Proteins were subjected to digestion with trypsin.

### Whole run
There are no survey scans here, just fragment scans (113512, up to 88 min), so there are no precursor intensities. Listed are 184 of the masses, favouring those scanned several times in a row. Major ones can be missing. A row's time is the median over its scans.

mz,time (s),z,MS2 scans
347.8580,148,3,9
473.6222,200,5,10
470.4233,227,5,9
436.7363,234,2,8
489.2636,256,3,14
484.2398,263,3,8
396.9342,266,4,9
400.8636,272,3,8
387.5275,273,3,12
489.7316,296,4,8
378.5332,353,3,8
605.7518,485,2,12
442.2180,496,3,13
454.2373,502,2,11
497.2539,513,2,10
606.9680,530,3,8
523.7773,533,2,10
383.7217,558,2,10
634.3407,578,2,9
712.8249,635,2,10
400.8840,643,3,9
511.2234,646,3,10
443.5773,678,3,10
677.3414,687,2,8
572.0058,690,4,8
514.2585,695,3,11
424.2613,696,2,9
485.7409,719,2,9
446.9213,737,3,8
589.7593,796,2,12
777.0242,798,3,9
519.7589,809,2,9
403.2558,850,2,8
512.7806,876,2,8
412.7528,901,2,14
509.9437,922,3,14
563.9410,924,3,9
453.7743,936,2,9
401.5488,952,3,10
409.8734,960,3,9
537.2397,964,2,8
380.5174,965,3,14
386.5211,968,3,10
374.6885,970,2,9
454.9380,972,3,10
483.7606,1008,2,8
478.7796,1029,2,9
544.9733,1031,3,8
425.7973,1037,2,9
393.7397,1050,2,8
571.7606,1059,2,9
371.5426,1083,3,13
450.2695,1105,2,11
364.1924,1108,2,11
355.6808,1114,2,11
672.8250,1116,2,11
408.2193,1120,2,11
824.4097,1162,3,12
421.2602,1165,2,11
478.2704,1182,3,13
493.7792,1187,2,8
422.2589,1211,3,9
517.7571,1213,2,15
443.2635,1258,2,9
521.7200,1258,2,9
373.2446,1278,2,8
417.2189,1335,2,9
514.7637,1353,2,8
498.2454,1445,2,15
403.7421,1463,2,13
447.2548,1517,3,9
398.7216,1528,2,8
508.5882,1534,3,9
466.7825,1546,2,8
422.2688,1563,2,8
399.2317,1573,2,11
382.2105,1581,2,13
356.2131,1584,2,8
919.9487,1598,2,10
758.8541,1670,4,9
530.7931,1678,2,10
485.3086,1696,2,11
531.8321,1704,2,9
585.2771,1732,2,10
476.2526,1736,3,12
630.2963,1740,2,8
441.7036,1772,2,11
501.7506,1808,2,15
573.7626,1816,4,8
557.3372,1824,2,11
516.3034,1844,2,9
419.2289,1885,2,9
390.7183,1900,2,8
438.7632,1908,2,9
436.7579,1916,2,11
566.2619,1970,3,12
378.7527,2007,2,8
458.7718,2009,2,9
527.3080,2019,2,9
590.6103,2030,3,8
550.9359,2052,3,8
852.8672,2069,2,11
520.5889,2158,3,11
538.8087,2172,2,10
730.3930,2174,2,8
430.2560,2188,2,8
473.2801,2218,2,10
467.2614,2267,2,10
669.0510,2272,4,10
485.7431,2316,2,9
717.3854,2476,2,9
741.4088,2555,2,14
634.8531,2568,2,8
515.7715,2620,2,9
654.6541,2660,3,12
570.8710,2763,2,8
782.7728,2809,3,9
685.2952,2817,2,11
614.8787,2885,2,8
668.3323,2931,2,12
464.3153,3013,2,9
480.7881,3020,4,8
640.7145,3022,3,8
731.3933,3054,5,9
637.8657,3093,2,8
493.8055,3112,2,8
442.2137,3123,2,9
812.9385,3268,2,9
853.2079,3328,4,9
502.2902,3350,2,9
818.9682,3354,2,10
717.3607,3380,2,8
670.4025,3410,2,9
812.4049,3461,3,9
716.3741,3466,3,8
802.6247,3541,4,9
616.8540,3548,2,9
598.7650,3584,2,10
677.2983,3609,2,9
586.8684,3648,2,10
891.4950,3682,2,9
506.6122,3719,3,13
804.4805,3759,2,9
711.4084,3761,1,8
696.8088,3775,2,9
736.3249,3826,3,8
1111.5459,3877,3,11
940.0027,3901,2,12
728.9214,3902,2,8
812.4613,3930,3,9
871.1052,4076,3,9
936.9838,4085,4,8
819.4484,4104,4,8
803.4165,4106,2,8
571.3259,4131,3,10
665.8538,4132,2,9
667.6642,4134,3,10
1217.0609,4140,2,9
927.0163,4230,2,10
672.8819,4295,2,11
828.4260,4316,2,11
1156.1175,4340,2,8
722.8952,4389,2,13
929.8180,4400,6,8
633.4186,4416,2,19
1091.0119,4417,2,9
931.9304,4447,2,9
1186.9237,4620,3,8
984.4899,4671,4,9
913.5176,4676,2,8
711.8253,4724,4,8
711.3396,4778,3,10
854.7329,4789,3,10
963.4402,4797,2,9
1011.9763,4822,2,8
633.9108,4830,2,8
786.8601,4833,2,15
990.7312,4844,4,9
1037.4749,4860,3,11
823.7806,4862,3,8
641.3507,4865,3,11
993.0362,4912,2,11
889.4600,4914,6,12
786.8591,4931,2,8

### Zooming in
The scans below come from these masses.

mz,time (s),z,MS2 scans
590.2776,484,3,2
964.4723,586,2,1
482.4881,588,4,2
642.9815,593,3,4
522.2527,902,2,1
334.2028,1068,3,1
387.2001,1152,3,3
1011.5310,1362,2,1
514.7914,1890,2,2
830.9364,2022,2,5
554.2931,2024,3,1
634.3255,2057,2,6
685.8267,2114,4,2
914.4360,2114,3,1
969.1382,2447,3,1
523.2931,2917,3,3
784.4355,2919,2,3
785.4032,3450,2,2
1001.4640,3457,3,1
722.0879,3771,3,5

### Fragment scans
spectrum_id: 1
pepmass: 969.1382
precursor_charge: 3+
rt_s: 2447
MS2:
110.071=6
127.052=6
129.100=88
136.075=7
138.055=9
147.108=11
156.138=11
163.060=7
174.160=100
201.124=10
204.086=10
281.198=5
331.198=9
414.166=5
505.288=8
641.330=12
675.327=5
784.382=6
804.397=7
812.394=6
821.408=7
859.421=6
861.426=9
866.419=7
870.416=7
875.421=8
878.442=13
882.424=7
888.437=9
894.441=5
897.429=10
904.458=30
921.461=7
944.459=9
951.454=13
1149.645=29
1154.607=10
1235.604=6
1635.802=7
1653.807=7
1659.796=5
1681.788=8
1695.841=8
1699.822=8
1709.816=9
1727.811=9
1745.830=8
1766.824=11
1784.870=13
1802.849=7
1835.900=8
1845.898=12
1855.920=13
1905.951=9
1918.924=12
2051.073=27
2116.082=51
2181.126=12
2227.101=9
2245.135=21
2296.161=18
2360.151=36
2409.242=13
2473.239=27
Assigned peaks: 2116.08 -> y18, 2360.15 -> y20, 2473.24 -> y21, 2245.14 -> y19, 2296.16 -> y20-CH4SO, 2409.24 -> y21-CH4SO, 641.33 -> y5, 2181.13 -> y19-CH4SO, 201.12 -> y2-NH3, 944.46 -> y16-H2O++, 2227.10 -> y19-H2O, 861.43 -> y14++, 1905.95 -> y16, 136.08 -> immonium Y, 804.40 -> y6, 414.17 -> b5-H2O
Top hit: AGSSELDEPIAIRPTSETVM(+15.99)YPYYAK with an M+1 precursor, 0.80; AGSSELDEPIAIRP(+15.99)TSETVMYPYYAK with an M+1 precursor, 0.05

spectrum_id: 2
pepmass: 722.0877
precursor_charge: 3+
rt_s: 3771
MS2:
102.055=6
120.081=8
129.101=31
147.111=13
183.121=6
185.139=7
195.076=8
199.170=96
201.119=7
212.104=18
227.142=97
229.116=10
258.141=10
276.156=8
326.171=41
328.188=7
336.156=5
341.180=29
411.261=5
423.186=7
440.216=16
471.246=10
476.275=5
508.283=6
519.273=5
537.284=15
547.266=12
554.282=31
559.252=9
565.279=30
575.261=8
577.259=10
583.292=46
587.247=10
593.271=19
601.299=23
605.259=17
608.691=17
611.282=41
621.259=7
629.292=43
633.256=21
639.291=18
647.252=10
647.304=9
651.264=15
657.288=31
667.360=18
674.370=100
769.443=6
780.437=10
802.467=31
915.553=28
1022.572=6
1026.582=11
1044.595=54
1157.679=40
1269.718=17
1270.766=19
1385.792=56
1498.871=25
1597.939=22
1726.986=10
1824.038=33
Assigned peaks: 674.37 -> y6, 1385.79 -> y12, 1044.60 -> y9, 326.17 -> PEV internal, 1157.68 -> y10, 1824.04 -> y16, 554.28 -> PEVID internal, 129.10 -> y1-H2O, 802.47 -> y7, 915.55 -> y8, 1498.87 -> y13, 1597.94 -> y14, 1270.77 -> y11, 440.22 -> NPEV internal, 147.11 -> y1, 1026.58 -> y9-H2O, 1726.99 -> y15, 471.25 -> DLIE internal, 276.16 -> y2, 328.19 -> VID internal, 102.06 -> immonium E, 476.28 -> y4
Top hit: ILNPEVIDLIELKPTSIEK, 0.99

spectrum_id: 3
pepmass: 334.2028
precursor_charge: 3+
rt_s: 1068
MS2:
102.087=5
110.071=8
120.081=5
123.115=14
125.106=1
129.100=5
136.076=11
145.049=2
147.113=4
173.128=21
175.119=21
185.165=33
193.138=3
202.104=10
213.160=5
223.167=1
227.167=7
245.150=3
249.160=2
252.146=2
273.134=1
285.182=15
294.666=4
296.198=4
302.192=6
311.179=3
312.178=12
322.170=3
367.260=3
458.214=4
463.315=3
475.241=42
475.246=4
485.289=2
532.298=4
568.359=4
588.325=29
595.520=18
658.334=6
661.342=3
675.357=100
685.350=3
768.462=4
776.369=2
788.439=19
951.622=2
Assigned peaks: 675.36 -> y5, 475.24 -> y3, 185.17 -> a2, 588.33 -> y4, 175.12 -> y1, 788.44 -> y6, 312.18 -> y2, 136.08 -> immonium Y, 110.07 -> immonium H, 658.33 -> y5-NH3, 213.16 -> b2, 458.21 -> y3-NH3, 294.67 -> y4++
Top hit: VILSIYHR, 0.99

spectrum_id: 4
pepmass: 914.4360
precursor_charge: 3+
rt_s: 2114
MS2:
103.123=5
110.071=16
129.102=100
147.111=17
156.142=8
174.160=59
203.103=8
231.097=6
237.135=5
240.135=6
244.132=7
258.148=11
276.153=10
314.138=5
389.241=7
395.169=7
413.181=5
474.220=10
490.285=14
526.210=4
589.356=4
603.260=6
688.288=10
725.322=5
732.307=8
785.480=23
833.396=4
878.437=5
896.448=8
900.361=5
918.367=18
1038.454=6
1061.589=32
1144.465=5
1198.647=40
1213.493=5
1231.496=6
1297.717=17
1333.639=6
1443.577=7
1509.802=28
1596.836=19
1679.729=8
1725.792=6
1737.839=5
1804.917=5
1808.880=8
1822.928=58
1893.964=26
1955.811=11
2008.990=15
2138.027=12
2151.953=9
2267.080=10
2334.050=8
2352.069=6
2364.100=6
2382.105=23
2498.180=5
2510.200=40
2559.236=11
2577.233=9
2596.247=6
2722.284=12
Assigned peaks: 129.10 -> y1-H2O, 1822.93 -> y16, 1198.65 -> y10, 2510.20 -> y22, 1061.59 -> y9, 1509.80 -> y13, 1893.96 -> y17, 785.48 -> y7, 2382.11 -> y21, 1596.84 -> y14, 918.37 -> b8, 1297.72 -> y11, 147.11 -> y1, 110.07 -> immonium H, 2008.99 -> y18, 490.29 -> y4, 2138.03 -> y19, 258.15 -> y2-H2O, 1955.81 -> b17, 474.22 -> b4, 2267.08 -> y20, 276.15 -> y2, 2151.95 -> b19, 732.31 -> b6, 2334.05 -> b21-H2O, 1679.73 -> b15, 203.10 -> a2, 389.24 -> y3, 244.13 -> KD internal, 1443.58 -> b13, 603.26 -> b5, 2364.10 -> y21-H2O, 1231.50 -> b11, 2352.07 -> b21, 231.10 -> b2, 1144.47 -> b10, 900.36 -> b8-H2O, 1213.49 -> b11-H2O, 314.14 -> PES internal, 725.32 -> PDVHFE internal, 1804.92 -> y16-H2O, 237.14 -> y4-NH3++, 589.36 -> y5
Top hit: TEKDEEDAPESPDVHFEPVVTLEK with an M+1 precursor, 0.99

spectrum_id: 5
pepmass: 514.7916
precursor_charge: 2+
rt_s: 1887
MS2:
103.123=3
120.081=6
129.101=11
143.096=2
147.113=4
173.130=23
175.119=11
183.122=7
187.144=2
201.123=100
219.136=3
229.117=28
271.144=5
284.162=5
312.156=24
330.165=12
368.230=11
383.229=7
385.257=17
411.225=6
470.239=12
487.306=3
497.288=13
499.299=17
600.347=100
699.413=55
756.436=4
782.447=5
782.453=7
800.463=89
Assigned peaks: 600.35 -> y5, 201.12 -> a2, 800.46 -> y7, 699.41 -> y6, 229.12 -> b2, 312.16 -> b3-H2O, 385.26 -> y3, 499.30 -> y4, 330.17 -> b3, 368.23 -> y3-NH3, 175.12 -> y1, 782.45 -> y7-H2O, 411.23 -> b4-H2O
Top hit: DLTVTNPLR, 0.99

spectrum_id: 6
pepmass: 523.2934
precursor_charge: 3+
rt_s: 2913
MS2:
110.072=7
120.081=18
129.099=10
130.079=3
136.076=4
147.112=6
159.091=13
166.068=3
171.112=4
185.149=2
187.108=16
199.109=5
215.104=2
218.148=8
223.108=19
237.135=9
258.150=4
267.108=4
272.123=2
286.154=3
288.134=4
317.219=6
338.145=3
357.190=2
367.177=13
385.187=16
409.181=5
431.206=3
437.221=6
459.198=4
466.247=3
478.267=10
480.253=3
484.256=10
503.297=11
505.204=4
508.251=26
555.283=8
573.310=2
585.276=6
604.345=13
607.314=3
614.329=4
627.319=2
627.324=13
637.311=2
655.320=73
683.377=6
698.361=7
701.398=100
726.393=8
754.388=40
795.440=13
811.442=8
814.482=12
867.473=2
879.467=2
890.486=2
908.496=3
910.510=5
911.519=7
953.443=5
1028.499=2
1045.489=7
Assigned peaks: 701.40 -> y6, 655.32 -> b6, 754.39 -> b7, 508.25 -> b5, 120.08 -> immonium F, 385.19 -> PTW internal, 627.32 -> a6, 159.09 -> immonium W, 367.18 -> PTW-H2O internal, 604.35 -> y5, 814.48 -> y7, 503.30 -> y4, 484.26 -> PTWV internal, 237.14 -> b2, 726.39 -> y13-NH3++, 218.15 -> y2, 110.07 -> immonium H, 147.11 -> y1, 317.22 -> y3, 199.11 -> PT internal, 409.18 -> HEAA internal, 267.11 -> HE internal, 288.13 -> TW internal, 171.11 -> VA internal, 480.25 -> a5, 338.15 -> HEA internal, 286.15 -> WV internal, 357.19 -> WVA internal, 272.12 -> EAA internal, 867.47 -> b8, 637.31 -> b6-H2O
Top hit: VHEAAFVLPTWVAK, 0.99

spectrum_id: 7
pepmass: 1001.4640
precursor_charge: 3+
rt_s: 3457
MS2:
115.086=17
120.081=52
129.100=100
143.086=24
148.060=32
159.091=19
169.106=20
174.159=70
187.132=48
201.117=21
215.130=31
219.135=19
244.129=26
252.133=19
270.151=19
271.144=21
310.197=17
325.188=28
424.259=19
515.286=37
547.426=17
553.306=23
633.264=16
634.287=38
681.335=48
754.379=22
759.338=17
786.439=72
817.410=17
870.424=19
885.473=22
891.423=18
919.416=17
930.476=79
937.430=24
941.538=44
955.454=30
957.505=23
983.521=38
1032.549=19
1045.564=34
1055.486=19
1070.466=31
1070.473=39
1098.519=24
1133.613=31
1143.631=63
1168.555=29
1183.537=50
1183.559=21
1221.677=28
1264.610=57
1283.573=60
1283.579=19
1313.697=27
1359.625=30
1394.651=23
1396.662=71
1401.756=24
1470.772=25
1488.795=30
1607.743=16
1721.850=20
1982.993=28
Assigned peaks: 1396.66 -> b14, 1283.57 -> b13, 120.08 -> immonium F, 148.06 -> y1, 1168.56 -> b12, 1394.65 -> y12, 115.09 -> a2, 1607.74 -> b16
Top hit: AAAPEADEGKDIDIPNLVEGQTFEEDVE with an M+1 precursor, 0.55

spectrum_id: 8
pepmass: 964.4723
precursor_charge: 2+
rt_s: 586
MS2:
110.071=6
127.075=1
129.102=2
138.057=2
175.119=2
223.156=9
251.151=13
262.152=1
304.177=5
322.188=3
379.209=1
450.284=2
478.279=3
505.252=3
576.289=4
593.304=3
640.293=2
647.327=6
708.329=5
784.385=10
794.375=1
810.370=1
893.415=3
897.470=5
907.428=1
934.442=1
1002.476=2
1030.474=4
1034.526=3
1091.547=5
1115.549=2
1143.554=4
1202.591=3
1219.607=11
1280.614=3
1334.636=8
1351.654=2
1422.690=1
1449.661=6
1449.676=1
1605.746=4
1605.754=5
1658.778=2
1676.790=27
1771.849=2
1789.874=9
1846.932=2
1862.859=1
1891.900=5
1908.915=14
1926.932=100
Assigned peaks: 1926.93 -> parent, 1676.79 -> y16, 251.15 -> b2, 1219.61 -> y11, 784.39 -> y7, 223.16 -> a2, 1789.87 -> y17, 1334.64 -> y12, 1449.66 -> y13, 647.33 -> y6, 110.07 -> immonium H, 1605.75 -> y15, 708.33 -> b7, 897.47 -> y8, 304.18 -> b3-H2O, 1091.55 -> y10, 576.29 -> y5, 1143.55 -> b11, 1030.47 -> b10, 593.30 -> b6, 505.25 -> y4, 893.42 -> b9, 322.19 -> b3, 1280.61 -> b12, 1034.53 -> y9, 1202.59 -> y11-NH3, 478.28 -> b5, 1658.78 -> y16-H2O, 1351.65 -> b13, 175.12 -> y1, 450.28 -> a5, 1771.85 -> y17-H2O, 1002.48 -> a10, 379.21 -> b4, 262.15 -> y2, 794.38 -> y15-H2O++, 1422.69 -> b14
Top hit: HLAGVDDQGHLHAAGWSR with an M+1 precursor, 0.99

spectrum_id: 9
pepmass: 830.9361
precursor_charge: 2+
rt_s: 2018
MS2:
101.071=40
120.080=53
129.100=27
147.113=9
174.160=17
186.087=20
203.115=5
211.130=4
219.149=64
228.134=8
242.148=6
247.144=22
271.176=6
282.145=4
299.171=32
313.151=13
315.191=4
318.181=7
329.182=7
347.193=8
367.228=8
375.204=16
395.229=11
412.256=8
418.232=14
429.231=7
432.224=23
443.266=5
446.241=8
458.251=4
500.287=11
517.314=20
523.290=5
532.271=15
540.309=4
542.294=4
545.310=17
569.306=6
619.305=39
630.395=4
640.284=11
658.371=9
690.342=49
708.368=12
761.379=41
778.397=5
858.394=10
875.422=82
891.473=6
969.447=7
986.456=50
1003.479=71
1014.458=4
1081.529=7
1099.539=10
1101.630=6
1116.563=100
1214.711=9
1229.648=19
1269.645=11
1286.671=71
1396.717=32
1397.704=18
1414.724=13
Assigned peaks: 1116.56 -> y11, 875.42 -> y9, 1286.67 -> y13, 1003.48 -> y10, 219.15 -> a2, 120.08 -> immonium F, 986.46 -> y10-NH3, 690.34 -> y7, 761.38 -> y8, 101.07 -> immonium Q, 619.31 -> y6, 1396.72 -> y14-H2O, 299.17 -> QGL internal, 432.22 -> b4, 247.14 -> b2, 517.31 -> a5, 186.09 -> QG internal, 1229.65 -> y12, 1397.70 -> y14-NH3, 545.31 -> b5, 375.20 -> b3, 532.27 -> y5, 418.23 -> y4, 1414.72 -> y14, 1269.65 -> y13-NH3, 858.39 -> y9-NH3, 1099.54 -> y11-NH3, 147.11 -> y1, 412.26 -> QGLL internal, 347.19 -> y3, 228.13 -> VQ internal, 329.18 -> y3-H2O, 242.15 -> LQ internal
Top hit: FVQGLLQNAASNAEAK, 0.99

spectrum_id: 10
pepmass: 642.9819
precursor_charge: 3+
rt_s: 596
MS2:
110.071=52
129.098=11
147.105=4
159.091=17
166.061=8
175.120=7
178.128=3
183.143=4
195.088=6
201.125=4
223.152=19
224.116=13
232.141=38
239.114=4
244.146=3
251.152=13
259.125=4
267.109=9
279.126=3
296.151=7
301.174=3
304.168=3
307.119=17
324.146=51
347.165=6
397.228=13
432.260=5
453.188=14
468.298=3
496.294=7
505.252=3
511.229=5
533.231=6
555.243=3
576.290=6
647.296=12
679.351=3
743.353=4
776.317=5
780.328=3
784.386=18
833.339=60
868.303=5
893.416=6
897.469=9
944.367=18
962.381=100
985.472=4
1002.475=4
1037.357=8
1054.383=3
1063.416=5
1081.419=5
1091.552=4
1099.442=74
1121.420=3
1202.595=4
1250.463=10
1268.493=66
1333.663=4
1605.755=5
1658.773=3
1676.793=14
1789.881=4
Assigned peaks: 110.07 -> immonium H, 784.39 -> y7, 159.09 -> immonium W, 1676.79 -> y16, 251.15 -> b2, 897.47 -> y8, 175.12 -> y1, 893.42 -> b9, 576.29 -> y5, 1605.76 -> y15, 1202.60 -> y11-NH3, 1789.88 -> y17, 1091.55 -> y10, 1658.77 -> y16-H2O, 505.25 -> y4
Top hit: HLAGVDDQGHLHAAGWSR, 0.99

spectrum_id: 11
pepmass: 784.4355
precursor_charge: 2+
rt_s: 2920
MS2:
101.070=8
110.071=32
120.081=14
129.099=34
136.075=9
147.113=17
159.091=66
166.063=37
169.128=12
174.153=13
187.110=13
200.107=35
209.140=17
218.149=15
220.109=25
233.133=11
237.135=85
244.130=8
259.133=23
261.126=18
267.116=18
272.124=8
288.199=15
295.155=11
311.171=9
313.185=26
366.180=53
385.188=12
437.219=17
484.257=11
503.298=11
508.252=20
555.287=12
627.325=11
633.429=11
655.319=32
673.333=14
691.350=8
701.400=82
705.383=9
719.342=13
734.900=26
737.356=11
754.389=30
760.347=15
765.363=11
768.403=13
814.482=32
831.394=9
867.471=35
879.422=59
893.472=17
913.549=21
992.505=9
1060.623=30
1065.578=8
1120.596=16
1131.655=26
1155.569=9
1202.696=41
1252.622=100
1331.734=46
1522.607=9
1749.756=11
Same neutral mass as scan 6, in a different charge state and at about the same time. The peaks in common include that scan's b6, b7, b8, y1, y2, y4, y6 and y7.
Assigned peaks: 237.14 -> b2, 701.40 -> y6, 159.09 -> immonium W, 366.18 -> b3, 1331.73 -> y12, 1202.70 -> y11, 867.47 -> b8, 110.07 -> immonium H, 814.48 -> y7, 655.32 -> b6, 754.39 -> b7, 1060.62 -> y9, 1131.66 -> y10, 734.90 -> y13++, 913.55 -> y8, 508.25 -> b5, 437.22 -> b4, 147.11 -> y1, 209.14 -> a2, 218.15 -> y2, 120.08 -> immonium F, 385.19 -> PTW internal, 627.33 -> a6, 503.30 -> y4, 484.26 -> PTWV internal, 1065.58 -> b10, 272.12 -> EAA internal
Top hit: VHEAAFVLPTWVAK, 0.99

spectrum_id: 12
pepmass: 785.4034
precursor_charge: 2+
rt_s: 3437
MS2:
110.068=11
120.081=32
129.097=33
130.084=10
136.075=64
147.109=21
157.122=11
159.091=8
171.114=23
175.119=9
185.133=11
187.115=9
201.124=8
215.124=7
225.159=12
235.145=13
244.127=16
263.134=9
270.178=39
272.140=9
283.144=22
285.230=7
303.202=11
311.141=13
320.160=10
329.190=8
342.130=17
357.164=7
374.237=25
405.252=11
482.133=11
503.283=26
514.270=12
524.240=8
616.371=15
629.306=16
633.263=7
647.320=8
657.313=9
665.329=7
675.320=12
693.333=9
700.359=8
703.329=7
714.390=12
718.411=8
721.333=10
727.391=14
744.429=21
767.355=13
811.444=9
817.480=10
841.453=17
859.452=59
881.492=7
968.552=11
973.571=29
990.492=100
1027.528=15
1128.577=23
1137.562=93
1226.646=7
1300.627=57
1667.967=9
Assigned peaks: 990.49 -> y9, 1137.56 -> y10, 136.08 -> immonium Y, 859.45 -> y8, 1300.63 -> y11, 270.18 -> b3, 120.08 -> immonium F, 503.28 -> y5, 374.24 -> y4, 171.11 -> b2, 283.14 -> YF-CO internal, 744.43 -> y7, 841.45 -> y8-H2O, 616.37 -> y6, 727.39 -> y7-NH3, 311.14 -> YF internal, 303.20 -> y3, 130.08 -> y1-NH3, 320.16 -> GVY internal, 693.33 -> b6-H2O, 700.36 -> y12++
Top hit: LGVYFMDQIEAGVK, 0.99

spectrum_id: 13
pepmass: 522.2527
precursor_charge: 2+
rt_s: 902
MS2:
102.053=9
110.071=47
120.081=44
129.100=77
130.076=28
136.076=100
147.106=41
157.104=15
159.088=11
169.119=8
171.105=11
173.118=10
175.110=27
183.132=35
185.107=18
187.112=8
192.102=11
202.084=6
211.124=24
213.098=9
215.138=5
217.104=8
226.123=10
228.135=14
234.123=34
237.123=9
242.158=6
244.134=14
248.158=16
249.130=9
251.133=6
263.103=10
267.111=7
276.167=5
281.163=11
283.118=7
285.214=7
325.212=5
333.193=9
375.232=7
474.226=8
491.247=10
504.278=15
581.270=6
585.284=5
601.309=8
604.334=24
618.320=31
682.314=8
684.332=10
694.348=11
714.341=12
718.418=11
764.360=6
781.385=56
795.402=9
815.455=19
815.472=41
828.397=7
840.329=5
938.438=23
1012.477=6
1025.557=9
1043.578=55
Assigned peaks: 136.08 -> immonium Y, 781.39 -> y6, 120.08 -> immonium F, 234.12 -> a2, 618.32 -> y5, 504.28 -> y4, 375.23 -> y3, 764.36 -> y6-NH3, 276.17 -> y2
Top hit: NFYNEVTR with an M+1 precursor, 0.85

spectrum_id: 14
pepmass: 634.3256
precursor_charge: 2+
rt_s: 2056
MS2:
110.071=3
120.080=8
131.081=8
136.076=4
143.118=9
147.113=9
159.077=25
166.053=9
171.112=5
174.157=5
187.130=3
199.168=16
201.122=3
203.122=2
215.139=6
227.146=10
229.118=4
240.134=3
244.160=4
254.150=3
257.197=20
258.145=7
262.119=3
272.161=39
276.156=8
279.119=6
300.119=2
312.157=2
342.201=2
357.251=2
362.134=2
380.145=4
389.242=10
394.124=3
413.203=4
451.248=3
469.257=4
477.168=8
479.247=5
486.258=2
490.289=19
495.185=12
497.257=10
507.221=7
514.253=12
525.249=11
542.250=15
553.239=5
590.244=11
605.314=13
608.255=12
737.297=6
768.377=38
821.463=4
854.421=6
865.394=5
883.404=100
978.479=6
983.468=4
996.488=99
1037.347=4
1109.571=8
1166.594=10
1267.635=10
Assigned peaks: 883.40 -> y7, 996.49 -> y8, 272.16 -> b3, 768.38 -> y6, 159.08 -> b2, 490.29 -> y4, 605.31 -> y5, 1166.59 -> y10, 1267.64 -> parent, 389.24 -> y3, 147.11 -> y1, 143.12 -> GI-CO internal, 131.08 -> a2, 1109.57 -> y9, 276.16 -> y2, 258.15 -> y2-H2O, 978.48 -> y8-H2O, 215.14 -> TL internal, 171.11 -> GI internal, 865.39 -> y7-H2O, 229.12 -> ID internal, 136.08 -> immonium Y, 380.15 -> YDT internal, 394.12 -> DYD internal, 201.12 -> ID-CO internal, 254.15 -> b3-H2O, 362.13 -> YDT-H2O internal, 342.20 -> IID internal
Top hit: TGIIDYDTLEK, 0.99

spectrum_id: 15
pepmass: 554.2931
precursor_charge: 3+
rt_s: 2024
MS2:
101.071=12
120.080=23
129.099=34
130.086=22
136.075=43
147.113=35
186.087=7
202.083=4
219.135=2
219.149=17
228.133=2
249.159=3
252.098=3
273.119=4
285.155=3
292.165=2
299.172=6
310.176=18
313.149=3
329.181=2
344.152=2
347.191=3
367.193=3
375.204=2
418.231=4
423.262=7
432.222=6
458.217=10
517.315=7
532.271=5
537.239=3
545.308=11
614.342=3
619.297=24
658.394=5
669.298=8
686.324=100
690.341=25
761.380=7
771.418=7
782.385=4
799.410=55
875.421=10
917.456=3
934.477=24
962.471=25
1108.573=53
Same neutral mass as scan 9, in a different charge state and at about the same time. Shared peaks include scan 9's y1, y3, y4, y5, y6, y7, y8 and y9.
Assigned peaks: 147.11 -> y1, 690.34 -> y7, 619.30 -> y6, 120.08 -> immonium F, 130.09 -> y1-NH3, 219.15 -> a2, 101.07 -> immonium Q, 545.31 -> b5, 875.42 -> y9, 761.38 -> y8, 517.32 -> a5, 299.17 -> QGL internal, 432.22 -> b4, 658.39 -> b6, 532.27 -> y5, 418.23 -> y4, 273.12 -> ASN internal, 347.19 -> y3, 285.16 -> VQG internal, 329.18 -> y3-H2O, 375.20 -> b3
Top hit: FVQGLLQNAASNAEAK, 0.99

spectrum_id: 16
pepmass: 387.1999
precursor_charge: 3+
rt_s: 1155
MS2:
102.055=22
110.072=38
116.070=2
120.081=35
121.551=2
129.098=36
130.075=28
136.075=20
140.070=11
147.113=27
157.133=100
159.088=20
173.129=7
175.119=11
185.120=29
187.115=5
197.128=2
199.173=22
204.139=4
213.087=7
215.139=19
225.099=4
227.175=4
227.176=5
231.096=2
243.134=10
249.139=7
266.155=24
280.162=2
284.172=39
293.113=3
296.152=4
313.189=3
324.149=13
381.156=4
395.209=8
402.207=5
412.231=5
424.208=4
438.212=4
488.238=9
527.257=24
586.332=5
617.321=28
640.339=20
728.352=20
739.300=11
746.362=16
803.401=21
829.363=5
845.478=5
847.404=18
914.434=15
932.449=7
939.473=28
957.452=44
Assigned peaks: 157.13 -> a2, 957.45 -> y7-H2O, 284.17 -> y2, 110.07 -> immonium H, 120.08 -> immonium F, 617.32 -> y4, 147.11 -> y1, 102.06 -> immonium E, 728.35 -> y5-H2O, 847.40 -> y6, 746.36 -> y5, 488.24 -> y7++, 213.09 -> TE-H2O internal, 424.21 -> y6++, 313.19 -> b3, 231.10 -> TE internal
Top hit: AIQTEFWHK, 0.99

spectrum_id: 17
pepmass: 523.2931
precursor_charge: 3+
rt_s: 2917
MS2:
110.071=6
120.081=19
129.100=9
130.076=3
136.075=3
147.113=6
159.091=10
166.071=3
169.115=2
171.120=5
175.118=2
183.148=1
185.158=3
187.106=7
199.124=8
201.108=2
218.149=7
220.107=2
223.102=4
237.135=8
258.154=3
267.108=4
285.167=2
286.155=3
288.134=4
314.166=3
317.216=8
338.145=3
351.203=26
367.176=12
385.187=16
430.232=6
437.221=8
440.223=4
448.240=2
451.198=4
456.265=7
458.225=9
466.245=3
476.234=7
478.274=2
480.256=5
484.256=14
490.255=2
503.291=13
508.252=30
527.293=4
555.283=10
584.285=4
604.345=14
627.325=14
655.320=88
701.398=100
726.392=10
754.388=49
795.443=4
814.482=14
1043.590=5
Same precursor as scan 6 and at about the same time. Recurring here: that scan's b6, b7, y1, y2, y3, y5, y6 and y7.
Assigned peaks: 701.40 -> y6, 655.32 -> b6, 754.39 -> b7, 508.25 -> b5, 351.20 -> y6++, 120.08 -> immonium F, 385.19 -> PTW internal, 604.35 -> y5, 627.33 -> a6, 814.48 -> y7, 484.26 -> PTWV internal, 367.18 -> PTW-H2O internal, 726.39 -> y13-NH3++, 159.09 -> immonium W, 237.14 -> b2, 317.22 -> y3, 218.15 -> y2, 147.11 -> y1, 110.07 -> immonium H, 1043.59 -> y9-NH3, 480.26 -> a5, 267.11 -> HE internal, 288.13 -> TW internal, 338.15 -> HEA internal, 286.16 -> WV internal
Top hit: VHEAAFVLPTWVAK, 0.99

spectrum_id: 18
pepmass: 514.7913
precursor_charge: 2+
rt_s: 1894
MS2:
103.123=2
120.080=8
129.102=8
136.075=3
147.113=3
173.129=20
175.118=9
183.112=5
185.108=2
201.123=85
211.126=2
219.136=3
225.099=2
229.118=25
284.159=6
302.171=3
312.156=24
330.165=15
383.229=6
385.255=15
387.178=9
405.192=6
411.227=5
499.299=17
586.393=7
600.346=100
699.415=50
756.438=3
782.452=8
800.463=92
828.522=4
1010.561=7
Same precursor as scan 5 and at about the same time. Recurring here: that scan's b2, b3, y1, y3, y4, y5, y6 and y7.
Assigned peaks: 600.35 -> y5, 800.46 -> y7, 201.12 -> a2, 699.42 -> y6, 229.12 -> b2, 312.16 -> b3-H2O, 499.30 -> y4, 385.26 -> y3, 330.17 -> b3, 175.12 -> y1, 782.45 -> y7-H2O, 411.23 -> b4-H2O, 302.17 -> a3
Top hit: DLTVTNPLR, 0.99

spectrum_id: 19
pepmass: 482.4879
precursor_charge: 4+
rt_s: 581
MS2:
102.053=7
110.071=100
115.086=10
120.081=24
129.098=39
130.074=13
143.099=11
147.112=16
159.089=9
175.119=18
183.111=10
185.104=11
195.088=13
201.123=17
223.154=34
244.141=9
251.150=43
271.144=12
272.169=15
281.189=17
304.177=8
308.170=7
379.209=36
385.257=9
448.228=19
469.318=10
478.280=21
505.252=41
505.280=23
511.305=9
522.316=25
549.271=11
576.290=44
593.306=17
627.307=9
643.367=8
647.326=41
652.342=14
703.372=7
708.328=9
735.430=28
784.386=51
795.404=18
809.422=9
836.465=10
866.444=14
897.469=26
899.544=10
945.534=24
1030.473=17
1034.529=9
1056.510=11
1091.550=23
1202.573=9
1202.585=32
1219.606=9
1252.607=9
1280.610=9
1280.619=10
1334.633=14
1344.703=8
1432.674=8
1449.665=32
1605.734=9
Same neutral mass as scan 10, at another charge and at about the same time. Shared peaks include that scan's b2, y1, y4, y5, y7, y8 and y10.
Assigned peaks: 110.07 -> immonium H, 784.39 -> y7, 576.29 -> y5, 251.15 -> b2, 647.33 -> y6, 505.25 -> y4, 379.21 -> b4, 223.15 -> a2, 1202.59 -> y11-NH3, 1449.67 -> y13, 897.47 -> y8, 1091.55 -> y10, 478.28 -> b5, 448.23 -> y3, 175.12 -> y1, 593.31 -> b6, 1030.47 -> b10, 1334.63 -> y12, 195.09 -> GH internal, 1034.53 -> y9, 708.33 -> b7, 1280.61 -> b12, 244.14 -> y2-H2O, 1219.61 -> y11, 304.18 -> b3-H2O, 308.17 -> GHL internal
Top hit: HLAGVDDQGHLHAAGWSR, 0.99

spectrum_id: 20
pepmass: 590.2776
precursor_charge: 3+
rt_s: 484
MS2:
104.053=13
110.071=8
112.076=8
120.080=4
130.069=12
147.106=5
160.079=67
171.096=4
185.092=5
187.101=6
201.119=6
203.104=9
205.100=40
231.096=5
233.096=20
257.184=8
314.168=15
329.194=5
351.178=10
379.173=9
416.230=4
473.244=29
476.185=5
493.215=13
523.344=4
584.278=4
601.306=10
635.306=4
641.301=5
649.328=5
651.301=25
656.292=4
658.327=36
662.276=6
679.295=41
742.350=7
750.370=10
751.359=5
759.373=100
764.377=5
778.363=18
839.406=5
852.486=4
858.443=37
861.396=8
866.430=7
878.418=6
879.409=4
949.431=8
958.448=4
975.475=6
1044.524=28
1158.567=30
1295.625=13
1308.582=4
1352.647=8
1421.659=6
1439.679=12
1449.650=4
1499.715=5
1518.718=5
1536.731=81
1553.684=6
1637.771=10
Assigned peaks: 759.37 -> y8, 1536.73 -> y15, 679.30 -> PSGHNW internal, 205.10 -> a2, 858.44 -> y9, 658.33 -> y7, 1158.57 -> y11, 473.24 -> y5, 1044.52 -> y10, 233.10 -> b2, 104.05 -> immonium M, 1295.63 -> y12, 493.22 -> PSGHN internal, 1439.68 -> y14, 1637.77 -> y16, 601.31 -> y6, 379.17 -> PSGH internal, 1352.65 -> y13, 110.07 -> immonium H, 742.35 -> y8-NH3, 1421.66 -> y14-H2O, 329.19 -> y3, 185.09 -> PS internal, 1518.72 -> y15-H2O, 641.30 -> y7-NH3, 416.23 -> y4, 584.28 -> parent-H2O+++
Top hit: MTPSGHNWVTGQGSGPR, 0.99

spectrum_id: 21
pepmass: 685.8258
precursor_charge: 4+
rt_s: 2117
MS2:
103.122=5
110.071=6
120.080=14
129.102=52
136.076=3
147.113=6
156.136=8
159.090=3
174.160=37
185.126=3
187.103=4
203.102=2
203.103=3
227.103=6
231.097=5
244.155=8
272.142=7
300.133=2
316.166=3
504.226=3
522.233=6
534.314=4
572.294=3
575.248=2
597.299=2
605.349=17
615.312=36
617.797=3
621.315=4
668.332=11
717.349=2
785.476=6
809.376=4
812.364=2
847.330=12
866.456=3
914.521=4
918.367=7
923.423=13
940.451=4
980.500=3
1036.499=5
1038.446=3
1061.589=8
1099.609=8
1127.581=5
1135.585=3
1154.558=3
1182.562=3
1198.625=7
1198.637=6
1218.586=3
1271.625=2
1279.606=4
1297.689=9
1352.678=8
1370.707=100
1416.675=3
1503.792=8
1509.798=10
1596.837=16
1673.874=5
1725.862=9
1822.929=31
Assigned peaks: 129.10 -> y1-H2O, 1822.93 -> y16, 1596.84 -> y14, 120.08 -> immonium F, 847.33 -> b7, 1509.80 -> y13, 1725.86 -> y15, 1061.59 -> y9, 918.37 -> b8, 785.48 -> y7, 147.11 -> y1, 110.07 -> immonium H, 1198.64 -> y10, 231.10 -> b2, 914.52 -> y8, 203.10 -> a2
Top hit: TEKDEEDAPESPDVHFEPVVTLEK, 0.90

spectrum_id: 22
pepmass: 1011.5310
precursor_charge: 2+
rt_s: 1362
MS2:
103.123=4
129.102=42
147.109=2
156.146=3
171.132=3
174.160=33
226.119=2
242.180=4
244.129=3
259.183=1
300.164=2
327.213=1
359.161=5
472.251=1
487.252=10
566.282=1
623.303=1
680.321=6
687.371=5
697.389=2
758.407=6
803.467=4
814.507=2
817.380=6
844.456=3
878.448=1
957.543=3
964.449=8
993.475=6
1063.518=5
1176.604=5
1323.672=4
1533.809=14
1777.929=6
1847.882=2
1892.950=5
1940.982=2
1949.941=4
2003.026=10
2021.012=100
Assigned peaks: 129.10 -> y1-H2O, 1533.81 -> y15, 487.25 -> b4, 964.45 -> y10, 758.41 -> y15-H2O++, 680.32 -> y8, 817.38 -> y9, 1176.60 -> y12, 1063.52 -> y11, 359.16 -> b3, 1323.67 -> y13, 844.46 -> b7, 244.13 -> b2, 957.54 -> b8, 226.12 -> b2-H2O, 697.39 -> b6, 623.30 -> y7, 878.45 -> b17-NH3++, 566.28 -> y6
Top hit: KDDKPLFLVFHGGSGSSTK with an M+2 precursor, 0.99

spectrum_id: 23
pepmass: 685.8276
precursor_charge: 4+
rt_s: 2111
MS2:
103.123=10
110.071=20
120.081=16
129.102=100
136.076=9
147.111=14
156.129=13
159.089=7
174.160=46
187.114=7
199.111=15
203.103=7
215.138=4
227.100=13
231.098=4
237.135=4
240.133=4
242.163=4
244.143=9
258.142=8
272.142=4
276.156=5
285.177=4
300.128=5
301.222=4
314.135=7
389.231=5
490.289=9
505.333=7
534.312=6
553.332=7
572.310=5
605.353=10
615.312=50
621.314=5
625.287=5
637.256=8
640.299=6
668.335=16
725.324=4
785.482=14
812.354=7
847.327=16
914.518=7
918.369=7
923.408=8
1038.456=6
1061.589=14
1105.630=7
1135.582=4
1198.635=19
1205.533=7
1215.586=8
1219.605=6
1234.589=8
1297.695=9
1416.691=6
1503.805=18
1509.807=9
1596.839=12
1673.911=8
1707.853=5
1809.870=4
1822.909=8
The same precursor as scan 21 and at about the same time. The peaks in common include that scan's y1, y7, y8, y9, y10, y13, y14 and y16.
Assigned peaks: 129.10 -> y1-H2O, 110.07 -> immonium H, 1198.64 -> y10, 120.08 -> immonium F, 847.33 -> b7, 147.11 -> y1, 1061.59 -> y9, 785.48 -> y7, 1596.84 -> y14, 490.29 -> y4, 1509.81 -> y13, 1297.70 -> y11, 258.14 -> y2-H2O, 1822.91 -> y16, 314.14 -> PES internal, 918.37 -> b8, 914.52 -> y8, 203.10 -> a2, 1707.85 -> y15-H2O, 276.16 -> y2, 625.29 -> PESPDV internal, 725.32 -> PDVHFE internal, 231.10 -> b2, 237.14 -> y4-NH3++
Top hit: TEKDEEDAPESPDVHFEPVVTLEK, 0.99

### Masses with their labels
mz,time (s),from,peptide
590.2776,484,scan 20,MTPSGHNWVTGQGSGPR
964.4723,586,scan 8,HLAGVDDQGHLHAAGWSR with an M+1 precursor
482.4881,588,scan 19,HLAGVDDQGHLHAAGWSR
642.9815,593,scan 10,HLAGVDDQGHLHAAGWSR
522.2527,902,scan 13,NFYNEVTR with an M+1 precursor
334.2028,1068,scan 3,VILSIYHR
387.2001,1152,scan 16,AIQTEFWHK
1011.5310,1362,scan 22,KDDKPLFLVFHGGSGSSTK with an M+2 precursor
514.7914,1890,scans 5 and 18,DLTVTNPLR
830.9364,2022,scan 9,FVQGLLQNAASNAEAK
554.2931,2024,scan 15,FVQGLLQNAASNAEAK
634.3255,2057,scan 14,TGIIDYDTLEK
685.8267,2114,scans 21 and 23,TEKDEEDAPESPDVHFEPVVTLEK
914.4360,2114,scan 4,TEKDEEDAPESPDVHFEPVVTLEK with an M+1 precursor
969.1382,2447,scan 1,AGSSELDEPIAIRPTSETVM(+15.99)YPYYAK with an M+1 precursor (site uncertain)
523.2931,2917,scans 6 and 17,VHEAAFVLPTWVAK
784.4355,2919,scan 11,VHEAAFVLPTWVAK
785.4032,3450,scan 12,LGVYFMDQIEAGVK
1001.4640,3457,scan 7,AAAPEADEGKDIDIPNLVEGQTFEEDVE with an M+1 precursor (uncertain)
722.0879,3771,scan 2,ILNPEVIDLIELKPTSIEK